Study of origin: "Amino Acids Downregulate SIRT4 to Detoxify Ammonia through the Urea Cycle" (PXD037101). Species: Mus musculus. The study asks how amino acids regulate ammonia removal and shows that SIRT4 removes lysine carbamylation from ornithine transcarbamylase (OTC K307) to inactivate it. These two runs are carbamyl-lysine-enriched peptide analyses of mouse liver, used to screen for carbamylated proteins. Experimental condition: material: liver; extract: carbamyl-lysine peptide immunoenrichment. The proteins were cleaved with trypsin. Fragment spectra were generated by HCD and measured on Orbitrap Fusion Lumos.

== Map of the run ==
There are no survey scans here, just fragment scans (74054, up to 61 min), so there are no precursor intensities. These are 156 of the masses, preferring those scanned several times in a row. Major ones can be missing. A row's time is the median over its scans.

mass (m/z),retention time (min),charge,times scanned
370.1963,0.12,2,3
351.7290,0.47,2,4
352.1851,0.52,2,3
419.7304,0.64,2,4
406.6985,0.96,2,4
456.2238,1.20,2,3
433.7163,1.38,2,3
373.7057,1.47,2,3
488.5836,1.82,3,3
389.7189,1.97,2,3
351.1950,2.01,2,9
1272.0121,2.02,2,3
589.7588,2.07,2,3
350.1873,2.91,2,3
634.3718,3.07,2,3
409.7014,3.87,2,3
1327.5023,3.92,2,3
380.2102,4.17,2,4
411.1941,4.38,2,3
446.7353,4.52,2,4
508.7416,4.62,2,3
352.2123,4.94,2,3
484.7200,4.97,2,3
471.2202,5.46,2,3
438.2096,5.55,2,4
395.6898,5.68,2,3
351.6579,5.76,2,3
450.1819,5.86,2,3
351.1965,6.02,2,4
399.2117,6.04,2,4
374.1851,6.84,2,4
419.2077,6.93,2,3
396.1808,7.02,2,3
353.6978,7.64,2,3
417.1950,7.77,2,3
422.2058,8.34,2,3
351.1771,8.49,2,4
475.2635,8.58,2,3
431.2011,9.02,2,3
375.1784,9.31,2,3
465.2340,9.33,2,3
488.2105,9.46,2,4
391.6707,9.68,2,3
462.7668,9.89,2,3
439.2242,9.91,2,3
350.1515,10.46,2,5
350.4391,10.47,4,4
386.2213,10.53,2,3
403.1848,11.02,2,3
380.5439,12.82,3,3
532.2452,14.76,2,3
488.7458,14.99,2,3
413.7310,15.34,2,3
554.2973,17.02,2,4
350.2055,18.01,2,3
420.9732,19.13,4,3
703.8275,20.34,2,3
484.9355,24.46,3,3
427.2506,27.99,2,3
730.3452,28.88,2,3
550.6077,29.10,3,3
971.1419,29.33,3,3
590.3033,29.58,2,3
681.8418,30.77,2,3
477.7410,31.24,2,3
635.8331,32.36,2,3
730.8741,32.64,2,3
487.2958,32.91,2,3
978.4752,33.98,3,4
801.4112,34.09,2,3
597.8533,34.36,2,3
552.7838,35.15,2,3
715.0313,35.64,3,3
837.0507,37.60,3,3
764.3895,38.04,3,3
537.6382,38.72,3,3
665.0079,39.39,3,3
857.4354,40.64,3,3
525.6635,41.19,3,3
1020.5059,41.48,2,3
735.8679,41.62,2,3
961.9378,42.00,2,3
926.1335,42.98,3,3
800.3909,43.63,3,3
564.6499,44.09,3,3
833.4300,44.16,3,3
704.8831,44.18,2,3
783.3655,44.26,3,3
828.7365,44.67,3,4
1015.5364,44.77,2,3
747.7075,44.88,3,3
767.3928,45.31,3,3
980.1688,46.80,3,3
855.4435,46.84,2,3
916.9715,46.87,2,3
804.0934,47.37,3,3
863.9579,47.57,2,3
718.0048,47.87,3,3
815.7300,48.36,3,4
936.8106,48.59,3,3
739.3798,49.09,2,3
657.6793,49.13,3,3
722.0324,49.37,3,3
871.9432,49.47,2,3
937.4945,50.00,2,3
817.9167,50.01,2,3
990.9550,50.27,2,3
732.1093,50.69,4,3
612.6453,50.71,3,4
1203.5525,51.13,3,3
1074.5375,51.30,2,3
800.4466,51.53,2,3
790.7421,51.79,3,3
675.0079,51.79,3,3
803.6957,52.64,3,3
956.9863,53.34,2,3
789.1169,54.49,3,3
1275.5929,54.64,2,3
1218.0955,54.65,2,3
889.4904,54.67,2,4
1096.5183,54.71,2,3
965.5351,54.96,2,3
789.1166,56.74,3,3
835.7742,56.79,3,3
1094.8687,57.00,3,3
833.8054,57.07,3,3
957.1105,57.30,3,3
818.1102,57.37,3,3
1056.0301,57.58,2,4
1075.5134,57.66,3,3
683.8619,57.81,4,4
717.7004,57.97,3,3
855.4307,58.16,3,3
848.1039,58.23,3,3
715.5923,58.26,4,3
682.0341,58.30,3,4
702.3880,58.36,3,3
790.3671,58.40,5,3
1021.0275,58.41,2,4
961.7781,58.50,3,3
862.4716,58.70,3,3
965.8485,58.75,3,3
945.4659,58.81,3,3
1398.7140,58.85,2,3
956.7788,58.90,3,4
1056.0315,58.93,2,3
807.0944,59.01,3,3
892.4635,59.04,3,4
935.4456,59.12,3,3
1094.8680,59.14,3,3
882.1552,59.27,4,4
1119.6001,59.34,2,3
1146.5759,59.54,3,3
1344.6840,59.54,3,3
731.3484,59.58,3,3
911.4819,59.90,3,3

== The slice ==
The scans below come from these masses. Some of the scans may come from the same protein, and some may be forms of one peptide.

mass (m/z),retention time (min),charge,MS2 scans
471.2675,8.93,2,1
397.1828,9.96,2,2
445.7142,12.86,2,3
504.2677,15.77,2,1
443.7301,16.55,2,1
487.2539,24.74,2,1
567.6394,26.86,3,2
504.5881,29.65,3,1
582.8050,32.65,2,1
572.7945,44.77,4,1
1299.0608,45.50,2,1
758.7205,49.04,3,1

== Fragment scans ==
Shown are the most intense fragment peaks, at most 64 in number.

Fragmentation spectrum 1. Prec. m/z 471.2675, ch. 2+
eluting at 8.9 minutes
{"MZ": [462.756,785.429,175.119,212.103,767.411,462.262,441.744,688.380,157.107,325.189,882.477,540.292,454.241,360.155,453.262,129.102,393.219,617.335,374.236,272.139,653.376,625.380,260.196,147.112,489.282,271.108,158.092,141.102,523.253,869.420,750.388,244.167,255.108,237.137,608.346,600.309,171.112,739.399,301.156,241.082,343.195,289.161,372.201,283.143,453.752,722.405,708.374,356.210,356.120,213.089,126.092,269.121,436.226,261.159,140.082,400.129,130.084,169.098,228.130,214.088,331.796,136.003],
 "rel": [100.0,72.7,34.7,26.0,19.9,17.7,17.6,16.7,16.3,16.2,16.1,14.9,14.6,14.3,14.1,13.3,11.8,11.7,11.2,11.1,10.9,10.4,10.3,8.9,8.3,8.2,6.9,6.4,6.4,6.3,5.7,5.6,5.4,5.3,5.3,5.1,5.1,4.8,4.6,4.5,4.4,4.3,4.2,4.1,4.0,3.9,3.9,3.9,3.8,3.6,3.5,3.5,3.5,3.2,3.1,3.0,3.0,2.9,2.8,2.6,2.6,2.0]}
Fragment ions:
ion	m/z
y1+ +R	175.119
y2+ +N	289.161
y4+ +SI	489.282
y5+ +Q	617.335
y6+ +A	688.380
y7+ +P	785.429
y7++	393.219
b4+	453.262
b5+ +S	540.292
b6+ +I	653.376
b7+ +N	767.411
y1-NH3+	158.092
y2-NH3+	272.139
y5-NH3+	600.309
b2-NH3+	237.137
b4-NH3+	436.226
b5-NH3+	523.253
b7-NH3+	750.388
a6+	625.380
prec-H2O++	462.262
prec-NH3++	462.756
int. PA-CO	141.102
int. PA	169.098
Leading candidate: RPAQSINR (0.99)
From: THO complex subunit 4 (Alyref, O08583)

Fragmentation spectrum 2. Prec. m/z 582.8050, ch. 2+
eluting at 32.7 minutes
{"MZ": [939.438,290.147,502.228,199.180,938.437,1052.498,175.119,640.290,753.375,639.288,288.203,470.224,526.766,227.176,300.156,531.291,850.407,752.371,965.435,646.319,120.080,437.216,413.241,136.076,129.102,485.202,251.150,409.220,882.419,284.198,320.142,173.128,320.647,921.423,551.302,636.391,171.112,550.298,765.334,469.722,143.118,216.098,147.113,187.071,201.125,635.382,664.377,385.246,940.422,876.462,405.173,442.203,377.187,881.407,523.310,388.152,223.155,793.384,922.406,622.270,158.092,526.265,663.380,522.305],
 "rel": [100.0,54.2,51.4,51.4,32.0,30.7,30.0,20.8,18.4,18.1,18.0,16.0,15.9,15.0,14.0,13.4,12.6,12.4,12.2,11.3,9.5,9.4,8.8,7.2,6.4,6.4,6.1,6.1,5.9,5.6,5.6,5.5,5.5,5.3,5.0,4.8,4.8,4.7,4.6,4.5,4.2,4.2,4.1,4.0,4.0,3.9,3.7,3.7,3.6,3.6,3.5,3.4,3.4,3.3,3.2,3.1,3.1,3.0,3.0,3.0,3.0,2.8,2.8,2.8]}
Fragment ions:
ion	m/z
y1+ +R	175.119
y2+ +D	290.147
y3+ +D	405.173
y4+ +P	502.228
y5+ +H	639.288
y5++	320.142
y6+ +L	752.371
y7+ +E	881.407
y8+ +G	938.437
y8++	469.722
y9++ +I	526.265
b2+ +II	227.176
b3+ +G	284.198
b4+ +E	413.241
b6+ +LH	663.380
y1-NH3+	158.092
y3-NH3+	388.152
y4-NH3+	485.202
a2+	199.180
a4+	385.246
int. IG-CO	143.118
int. IG	171.112
int. GE	187.071
int. LH-CO	223.155
int. LH	251.150
int. IGE	300.156
int. GELH	437.216
Leading candidate: IIGELHPDDR (0.99)
From: Cytochrome b5 (Cyb5a, P56395)

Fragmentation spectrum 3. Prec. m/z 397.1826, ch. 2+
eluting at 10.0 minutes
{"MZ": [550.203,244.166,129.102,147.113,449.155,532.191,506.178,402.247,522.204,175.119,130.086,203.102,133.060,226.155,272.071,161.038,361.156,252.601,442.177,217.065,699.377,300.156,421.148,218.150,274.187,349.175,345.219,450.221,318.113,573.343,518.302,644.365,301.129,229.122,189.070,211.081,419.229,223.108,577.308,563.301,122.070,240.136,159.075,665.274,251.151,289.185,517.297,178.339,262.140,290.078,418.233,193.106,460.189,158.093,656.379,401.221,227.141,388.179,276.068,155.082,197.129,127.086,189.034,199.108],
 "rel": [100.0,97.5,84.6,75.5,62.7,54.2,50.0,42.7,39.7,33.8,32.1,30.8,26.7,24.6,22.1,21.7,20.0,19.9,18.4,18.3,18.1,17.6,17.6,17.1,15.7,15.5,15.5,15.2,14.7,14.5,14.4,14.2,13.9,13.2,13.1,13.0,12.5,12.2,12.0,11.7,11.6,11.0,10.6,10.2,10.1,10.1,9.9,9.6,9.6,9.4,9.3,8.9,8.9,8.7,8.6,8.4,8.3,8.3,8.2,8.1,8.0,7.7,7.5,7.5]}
Fragment ions:
ion	m/z
y1+ +K	147.113
y2+ +P	244.166
y3+ +T	345.219
y5+ +TM	577.308
b2+ +M(ox)S(-h2o)	217.065
b3+ +T	318.113
b4+ +M	449.155
b5+ +T	550.203
y1-H2O+	129.102
y1-NH3+	130.086
y2-H2O+	226.155
y2-NH3+	227.141
b5-H2O+	532.191
a2+	189.070
a5+	522.204
prec-H2O++	388.179
Leading candidate: M(ox)S(-h2o)TMTPK (0.80); M(ox)ST(-h2o)MTPK (0.05)
The peaks do not settle the modification site.
From: Transmembrane emp24 domain-containing protein 2 (Tmed2, Q9R0Q3)

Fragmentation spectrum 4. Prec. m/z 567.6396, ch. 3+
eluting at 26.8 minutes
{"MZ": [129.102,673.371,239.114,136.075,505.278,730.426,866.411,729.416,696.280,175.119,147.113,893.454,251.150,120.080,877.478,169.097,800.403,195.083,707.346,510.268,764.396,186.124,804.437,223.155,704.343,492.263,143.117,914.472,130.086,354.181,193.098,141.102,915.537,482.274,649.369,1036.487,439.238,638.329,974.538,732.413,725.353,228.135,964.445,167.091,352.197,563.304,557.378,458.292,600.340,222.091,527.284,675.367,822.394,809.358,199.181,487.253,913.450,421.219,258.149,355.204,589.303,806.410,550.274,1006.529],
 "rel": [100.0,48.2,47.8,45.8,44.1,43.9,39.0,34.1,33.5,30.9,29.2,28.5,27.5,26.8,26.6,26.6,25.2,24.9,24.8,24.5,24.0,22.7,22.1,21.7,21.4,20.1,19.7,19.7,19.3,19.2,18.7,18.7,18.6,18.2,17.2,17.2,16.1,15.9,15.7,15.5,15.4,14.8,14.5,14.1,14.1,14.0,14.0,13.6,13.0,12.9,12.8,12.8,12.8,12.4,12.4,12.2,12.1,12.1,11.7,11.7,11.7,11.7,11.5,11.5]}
Fragment ions:
ion	m/z
y1+ +K	147.113
y5+	649.369
y6+ +D	764.396
y7+ +L	877.478
b2+ +HL	251.150
b3+ +T	352.197
b5+ +SA	510.268
b6+ +Q	638.329
b7+ +S	725.353
y1-H2O+	129.102
y1-NH3+	130.086
b4-H2O+	421.219
b7-H2O+	707.346
b7-H2O++	354.181
b8-H2O+	806.410
a2+	223.155
a5+	482.274
int. DSK(cam)V	487.253
Leading candidate: HLTSAQSVLDSK(cam)VMK (0.70)
From: 3-beta-hydroxysteroid-Delta(8),Delta(7)-isomerase (Ebp, P70245), if the peptide is right

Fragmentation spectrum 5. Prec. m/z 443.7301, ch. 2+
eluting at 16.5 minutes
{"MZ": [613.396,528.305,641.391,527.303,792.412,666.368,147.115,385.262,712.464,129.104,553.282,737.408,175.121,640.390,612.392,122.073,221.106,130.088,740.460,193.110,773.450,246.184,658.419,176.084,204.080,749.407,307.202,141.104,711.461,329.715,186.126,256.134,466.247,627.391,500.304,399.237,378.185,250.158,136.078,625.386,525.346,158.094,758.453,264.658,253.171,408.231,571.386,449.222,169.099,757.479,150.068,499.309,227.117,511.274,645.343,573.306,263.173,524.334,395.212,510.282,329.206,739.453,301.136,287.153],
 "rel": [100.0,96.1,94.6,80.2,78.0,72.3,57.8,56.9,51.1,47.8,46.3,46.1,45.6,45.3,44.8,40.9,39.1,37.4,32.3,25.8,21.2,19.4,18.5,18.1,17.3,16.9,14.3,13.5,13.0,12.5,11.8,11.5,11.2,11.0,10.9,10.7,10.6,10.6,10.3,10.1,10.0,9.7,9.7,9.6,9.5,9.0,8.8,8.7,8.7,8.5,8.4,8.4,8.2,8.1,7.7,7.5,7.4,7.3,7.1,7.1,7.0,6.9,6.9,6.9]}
Fragment ions:
ion	m/z
y1+ +R	175.121
y4+ +SGF	466.247
y5+ +S	553.282
y6+ +L	666.368
y7+ +T(-h2o)	749.407
b2+ +HT(-h2o)	221.106
y1-NH3+	158.094
y4-NH3+	449.222
a2+	193.110
Leading candidate: HT(-h2o)LSSGFR (0.90)
From: Putative large ribosomal subunit protein eL32' (Rpl32-ps, P17932)

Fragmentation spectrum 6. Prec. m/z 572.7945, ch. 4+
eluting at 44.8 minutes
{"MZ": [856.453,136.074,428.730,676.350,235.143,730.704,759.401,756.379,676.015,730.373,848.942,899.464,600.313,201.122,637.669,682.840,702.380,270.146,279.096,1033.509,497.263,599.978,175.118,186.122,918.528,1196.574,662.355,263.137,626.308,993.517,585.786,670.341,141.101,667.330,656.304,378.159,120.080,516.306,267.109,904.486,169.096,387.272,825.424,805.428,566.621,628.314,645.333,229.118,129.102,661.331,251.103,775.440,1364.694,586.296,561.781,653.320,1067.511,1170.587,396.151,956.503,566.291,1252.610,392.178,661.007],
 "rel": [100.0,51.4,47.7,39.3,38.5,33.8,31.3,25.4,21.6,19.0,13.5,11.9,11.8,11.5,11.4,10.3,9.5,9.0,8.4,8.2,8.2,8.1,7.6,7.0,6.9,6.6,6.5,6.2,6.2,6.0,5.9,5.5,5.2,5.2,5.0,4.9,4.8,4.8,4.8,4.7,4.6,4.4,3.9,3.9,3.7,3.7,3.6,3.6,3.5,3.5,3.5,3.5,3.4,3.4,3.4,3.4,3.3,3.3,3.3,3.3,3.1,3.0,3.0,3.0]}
Fragment ions:
ion	m/z
y1+ +R	175.118
y3+ +VL	387.272
y4+ +E	516.306
y6+ +GE	702.380
y7+ +G	759.401
y8+ +P	856.453
y8++	428.730
y9+ +H	993.517
y9++	497.263
y10++ +E	561.781
y11++ +E	626.308
y12+ +L	1364.694
y12++	682.840
y13++ +F	756.379
y14++ +K(cam)	848.942
y14+++	566.291
y15++ +T	899.464
y15+++	599.978
y16+++ +L	637.669
y17+++ +D	676.015
y18+++ +Y	730.373
b2+ +VY	263.137
b3+ +D	378.159
a2+	235.143
int. DL-CO	201.122
int. DL	229.118
int. YD-CO	251.103
int. EH	267.109
int. YD	279.096
int. EEH	396.151
immonium F	120.080
immonium Y	136.074
y14+++ iso1	566.621
y15+++ iso1	600.313
y17+++ iso1	676.350
y18+++ iso1	730.704
Leading candidate: VYDLTK(cam)FLEEHPGGEEVLR (0.75)
From: Cytochrome b5 (Cyb5a, P56395), if the peptide is right

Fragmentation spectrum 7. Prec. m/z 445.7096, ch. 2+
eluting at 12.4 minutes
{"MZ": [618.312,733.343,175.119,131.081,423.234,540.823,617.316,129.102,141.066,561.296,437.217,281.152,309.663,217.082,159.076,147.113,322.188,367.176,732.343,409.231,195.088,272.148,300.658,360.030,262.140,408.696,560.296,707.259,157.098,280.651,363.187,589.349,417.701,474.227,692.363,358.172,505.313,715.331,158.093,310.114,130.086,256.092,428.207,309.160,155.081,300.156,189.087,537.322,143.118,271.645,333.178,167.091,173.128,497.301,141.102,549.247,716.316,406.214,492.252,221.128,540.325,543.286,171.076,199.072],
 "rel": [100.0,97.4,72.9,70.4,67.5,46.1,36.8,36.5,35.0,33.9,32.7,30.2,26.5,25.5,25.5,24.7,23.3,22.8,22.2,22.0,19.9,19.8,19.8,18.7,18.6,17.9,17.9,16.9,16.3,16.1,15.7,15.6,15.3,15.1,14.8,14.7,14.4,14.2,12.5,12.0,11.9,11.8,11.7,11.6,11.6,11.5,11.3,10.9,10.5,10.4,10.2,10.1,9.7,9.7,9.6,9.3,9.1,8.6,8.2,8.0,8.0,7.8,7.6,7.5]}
Fragment ions:
ion	m/z
y1+ +R	175.119
y2+ +F	322.188
y3+ +T	423.234
y4+ +H	560.296
y4++	280.651
y5+ +G	617.316
y5++	309.160
y6+ +D	732.343
b2+ +GT	159.076
y1-NH3+	158.093
y3-NH3+	406.214
y4-H2O++	271.645
y5-H2O++	300.156
b2-H2O+	141.066
b3-H2O+	256.092
a2+	131.081
int. DGH	310.114
Leading candidate: GTDGHTFR (0.99)
From: Ectonucleoside triphosphate diphosphohydrolase 5 (Entpd5, Q9WUZ9)

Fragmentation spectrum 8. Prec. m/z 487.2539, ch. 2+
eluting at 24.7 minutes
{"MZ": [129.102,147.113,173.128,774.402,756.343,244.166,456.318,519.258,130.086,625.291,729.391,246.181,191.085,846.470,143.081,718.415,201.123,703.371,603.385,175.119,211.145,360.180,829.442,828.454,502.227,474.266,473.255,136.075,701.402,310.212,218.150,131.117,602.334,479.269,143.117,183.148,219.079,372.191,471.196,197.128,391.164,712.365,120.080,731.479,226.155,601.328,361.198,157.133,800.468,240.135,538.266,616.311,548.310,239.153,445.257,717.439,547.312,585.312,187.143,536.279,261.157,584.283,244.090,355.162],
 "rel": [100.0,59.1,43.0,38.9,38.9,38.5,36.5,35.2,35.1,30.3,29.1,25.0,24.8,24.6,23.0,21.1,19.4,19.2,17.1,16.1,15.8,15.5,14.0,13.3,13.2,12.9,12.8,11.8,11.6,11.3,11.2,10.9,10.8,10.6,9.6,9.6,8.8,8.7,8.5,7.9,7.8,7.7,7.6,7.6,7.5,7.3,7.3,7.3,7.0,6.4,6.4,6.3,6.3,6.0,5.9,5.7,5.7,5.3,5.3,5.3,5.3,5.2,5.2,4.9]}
Fragment ions: none
Leading candidate: unknown

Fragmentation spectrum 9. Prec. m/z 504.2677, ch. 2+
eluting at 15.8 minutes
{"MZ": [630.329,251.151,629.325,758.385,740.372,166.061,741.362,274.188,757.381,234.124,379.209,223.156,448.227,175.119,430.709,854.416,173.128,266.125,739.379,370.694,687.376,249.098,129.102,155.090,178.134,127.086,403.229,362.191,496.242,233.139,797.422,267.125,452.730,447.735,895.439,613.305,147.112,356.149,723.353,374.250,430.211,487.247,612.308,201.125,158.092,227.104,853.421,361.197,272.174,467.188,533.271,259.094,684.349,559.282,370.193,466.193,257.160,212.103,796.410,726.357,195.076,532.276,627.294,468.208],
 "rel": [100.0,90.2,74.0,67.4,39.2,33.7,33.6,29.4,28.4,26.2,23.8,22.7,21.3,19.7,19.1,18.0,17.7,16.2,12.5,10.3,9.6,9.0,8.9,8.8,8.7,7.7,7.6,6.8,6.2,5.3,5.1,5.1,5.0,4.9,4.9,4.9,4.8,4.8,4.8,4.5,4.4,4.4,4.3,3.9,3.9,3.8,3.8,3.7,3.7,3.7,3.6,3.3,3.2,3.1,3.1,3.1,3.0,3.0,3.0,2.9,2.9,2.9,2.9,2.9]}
Fragment ions:
ion	m/z
y1+ +R	175.119
y2+ +V	274.188
y3+ +E	403.229
y4+ +E	532.276
y5+ +P	629.325
y6+ +Q	757.381
b2+ +LH	251.151
b3+ +Q	379.209
y1-NH3+	158.092
y2-NH3+	257.160
y6-H2O+	739.379
y6-H2O++	370.193
b2-H2O+	233.139
b3-H2O+	361.197
a2+	223.156
int. PE	227.104
int. EE	259.094
int. HQ	266.125
Leading candidate: LHQPEEVR (0.99)
From: Ectonucleoside triphosphate diphosphohydrolase 5 (Entpd5, Q9WUZ9)

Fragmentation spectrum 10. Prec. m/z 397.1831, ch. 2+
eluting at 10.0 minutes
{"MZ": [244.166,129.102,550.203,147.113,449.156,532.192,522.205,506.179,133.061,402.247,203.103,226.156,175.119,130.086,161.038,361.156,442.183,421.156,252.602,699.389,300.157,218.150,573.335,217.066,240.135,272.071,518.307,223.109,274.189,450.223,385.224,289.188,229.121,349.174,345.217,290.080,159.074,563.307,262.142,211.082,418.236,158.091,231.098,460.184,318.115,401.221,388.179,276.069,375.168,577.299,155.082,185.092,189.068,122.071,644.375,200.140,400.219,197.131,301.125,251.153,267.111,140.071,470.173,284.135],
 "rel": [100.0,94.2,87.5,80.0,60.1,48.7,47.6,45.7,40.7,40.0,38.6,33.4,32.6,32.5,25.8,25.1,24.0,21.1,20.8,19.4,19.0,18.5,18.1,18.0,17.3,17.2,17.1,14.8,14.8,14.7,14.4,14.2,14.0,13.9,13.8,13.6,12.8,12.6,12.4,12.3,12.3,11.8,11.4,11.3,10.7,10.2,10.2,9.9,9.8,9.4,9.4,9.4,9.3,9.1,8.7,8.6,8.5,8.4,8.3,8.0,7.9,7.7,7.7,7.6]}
Fragment ions:
ion	m/z
y1+ +K	147.113
y2+ +P	244.166
y3+ +T	345.217
y5+ +TM	577.299
b2+ +M(ox)S(-h2o)	217.066
b3+ +T	318.115
b4+ +M	449.156
b5+ +T	550.203
y1-H2O+	129.102
y1-NH3+	130.086
y2-H2O+	226.156
b5-H2O+	532.192
a2+	189.068
a5+	522.205
prec-H2O++	388.179
Leading candidate: M(ox)S(-h2o)TMTPK (0.80); M(ox)ST(-h2o)MTPK (0.05)
The peaks do not settle the modification site.
From: Transmembrane emp24 domain-containing protein 2 (Tmed2, Q9R0Q3)

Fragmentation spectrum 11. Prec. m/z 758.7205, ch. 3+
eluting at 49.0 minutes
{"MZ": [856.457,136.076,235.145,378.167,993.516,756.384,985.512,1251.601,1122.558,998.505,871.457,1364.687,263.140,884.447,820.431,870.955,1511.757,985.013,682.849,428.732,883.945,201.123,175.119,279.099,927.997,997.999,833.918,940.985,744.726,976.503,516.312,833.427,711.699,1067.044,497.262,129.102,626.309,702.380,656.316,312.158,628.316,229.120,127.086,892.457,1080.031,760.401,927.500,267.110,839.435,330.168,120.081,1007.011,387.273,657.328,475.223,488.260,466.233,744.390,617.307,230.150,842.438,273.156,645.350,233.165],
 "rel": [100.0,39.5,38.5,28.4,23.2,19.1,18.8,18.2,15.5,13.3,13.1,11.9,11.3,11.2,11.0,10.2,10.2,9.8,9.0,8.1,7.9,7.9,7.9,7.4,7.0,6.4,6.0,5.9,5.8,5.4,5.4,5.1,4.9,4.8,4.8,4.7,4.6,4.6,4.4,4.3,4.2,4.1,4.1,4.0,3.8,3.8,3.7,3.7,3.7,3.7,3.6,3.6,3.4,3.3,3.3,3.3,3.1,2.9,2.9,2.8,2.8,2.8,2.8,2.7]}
Fragment ions: none
Leading candidate: no reliable match

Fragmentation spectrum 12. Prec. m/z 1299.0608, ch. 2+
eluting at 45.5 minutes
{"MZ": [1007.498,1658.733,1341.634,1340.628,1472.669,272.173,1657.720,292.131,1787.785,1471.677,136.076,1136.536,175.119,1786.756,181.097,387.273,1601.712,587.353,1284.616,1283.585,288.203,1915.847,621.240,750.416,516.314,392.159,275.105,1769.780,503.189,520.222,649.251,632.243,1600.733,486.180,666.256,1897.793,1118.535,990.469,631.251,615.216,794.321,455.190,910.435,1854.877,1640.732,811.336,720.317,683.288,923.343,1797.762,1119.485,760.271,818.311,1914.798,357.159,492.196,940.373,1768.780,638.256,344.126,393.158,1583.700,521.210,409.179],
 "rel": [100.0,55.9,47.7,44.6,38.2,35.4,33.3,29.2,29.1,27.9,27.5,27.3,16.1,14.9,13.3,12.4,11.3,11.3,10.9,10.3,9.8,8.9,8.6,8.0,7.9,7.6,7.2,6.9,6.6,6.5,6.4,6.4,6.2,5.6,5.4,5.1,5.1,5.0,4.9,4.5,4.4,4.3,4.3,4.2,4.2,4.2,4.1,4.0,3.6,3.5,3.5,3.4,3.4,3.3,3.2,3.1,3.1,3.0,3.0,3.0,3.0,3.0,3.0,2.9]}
Fragment ions:
ion	m/z
y1+ +R	175.119
y2+ +L	288.203
y3+ +V	387.273
y4+ +E	516.314
y5+ +A	587.353
y6+ +Y	750.416
y7+ +C(cam)	910.435
y8+ +P	1007.498
y9+ +E	1136.536
y10+ +F	1283.585
y11+ +G	1340.628
y12+ +M	1471.677
y13+ +E	1600.733
y14+ +G	1657.720
y15+ +E	1786.756
b2+ +YQ	292.131
b3+ +Y	455.190
b6+ +GGN	683.288
b7+ +Q	811.336
b8+ +E	940.373
y8-NH3+	990.469
y9-H2O+	1118.535
y13-NH3+	1583.700
y14-NH3+	1640.732
y15-H2O+	1768.780
y15-NH3+	1769.780
y16-NH3+	1897.793
b2-NH3+	275.105
b6-NH3+	666.256
b7-NH3+	794.321
b8-NH3+	923.343
int. YGGN	392.159
immonium Y	136.076
y11+ iso1	1341.634
y12+ iso1	1472.669
y14+ iso1	1658.733
Leading candidate: YQYGGNQEGEMGFEPC(cam)YAEVLR (0.99)
From: Ectonucleoside triphosphate diphosphohydrolase 5 (Entpd5, Q9WUZ9)

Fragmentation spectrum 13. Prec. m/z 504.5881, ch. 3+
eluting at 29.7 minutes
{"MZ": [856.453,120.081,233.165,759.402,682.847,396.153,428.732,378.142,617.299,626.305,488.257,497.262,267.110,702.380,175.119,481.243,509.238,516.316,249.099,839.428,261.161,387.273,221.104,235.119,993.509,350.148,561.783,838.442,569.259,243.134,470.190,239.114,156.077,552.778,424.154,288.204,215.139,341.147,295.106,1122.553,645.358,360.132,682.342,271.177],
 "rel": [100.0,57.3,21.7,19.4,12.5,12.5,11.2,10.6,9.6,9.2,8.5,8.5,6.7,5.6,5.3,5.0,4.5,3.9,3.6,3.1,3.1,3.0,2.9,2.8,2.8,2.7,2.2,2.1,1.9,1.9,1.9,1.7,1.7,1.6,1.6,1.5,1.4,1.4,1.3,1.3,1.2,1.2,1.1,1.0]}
Fragment ions:
ion	m/z
y1+ +R	175.119
y2+ +L	288.204
y3+ +V	387.273
y4+ +E	516.316
y5+ +E	645.358
y6+ +G	702.380
y7+ +G	759.402
y8+ +P	856.453
y8++	428.732
y9+ +H	993.509
y9++	497.262
y10+ +E	1122.553
y10++	561.783
y11++ +E	626.305
y12++ +L	682.847
b2+ +FL	261.161
y2-NH3+	271.177
y8-H2O+	838.442
y8-NH3+	839.428
y9-H2O++	488.257
y10-H2O++	552.778
y11-H2O++	617.299
a2+	233.165
int. LE-CO	215.139
int. HP	235.119
int. EH-CO	239.114
int. LE	243.134
int. EH-H2O	249.099
int. EH	267.110
int. PGGE	341.147
int. EEH-H2O	378.142
int. EEH	396.153
int. PGGEE	470.190
int. LEEH	509.238
int. PGGEEV	569.259
immonium F	120.081
Leading candidate: FLEEHPGGEEVLR (0.99)
From: Cytochrome b5 (Cyb5a, P56395)

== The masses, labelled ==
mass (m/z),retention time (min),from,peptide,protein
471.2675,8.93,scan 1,RPAQSINR,Alyref
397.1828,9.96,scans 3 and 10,M(ox)S(-h2o)TMTPK (site uncertain),Tmed2
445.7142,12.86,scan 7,GTDGHTFR,Entpd5
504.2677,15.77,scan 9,LHQPEEVR,Entpd5
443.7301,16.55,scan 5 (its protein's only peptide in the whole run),HT(-h2o)LSSGFR,Rpl32-ps (rests on one peptide)
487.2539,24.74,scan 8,unknown,-
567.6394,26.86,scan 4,HLTSAQSVLDSK(cam)VMK (uncertain),"Ebp, if the peptide is right"
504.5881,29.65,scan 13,FLEEHPGGEEVLR,Cyb5a
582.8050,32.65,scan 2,IIGELHPDDR,Cyb5a
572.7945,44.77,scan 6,VYDLTK(cam)FLEEHPGGEEVLR (uncertain),"Cyb5a, if the peptide is right"
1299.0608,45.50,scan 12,YQYGGNQEGEMGFEPC(cam)YAEVLR,Entpd5
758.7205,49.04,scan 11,unknown,-

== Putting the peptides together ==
- Scans 2 and 13: 2 peptides of Cytochrome b5 (Cyb5a, P56395). These scans cover residues 40-52 and 80-89 of its 134 residues. Scan 6 may belong here too.
- Scans 7, 9 and 12: 3 peptides of Ectonucleoside triphosphate diphosphohydrolase 5 (Entpd5, Q9WUZ9). These scans cover residues 261-268, 287-308 and 314-321 of its 427 residues.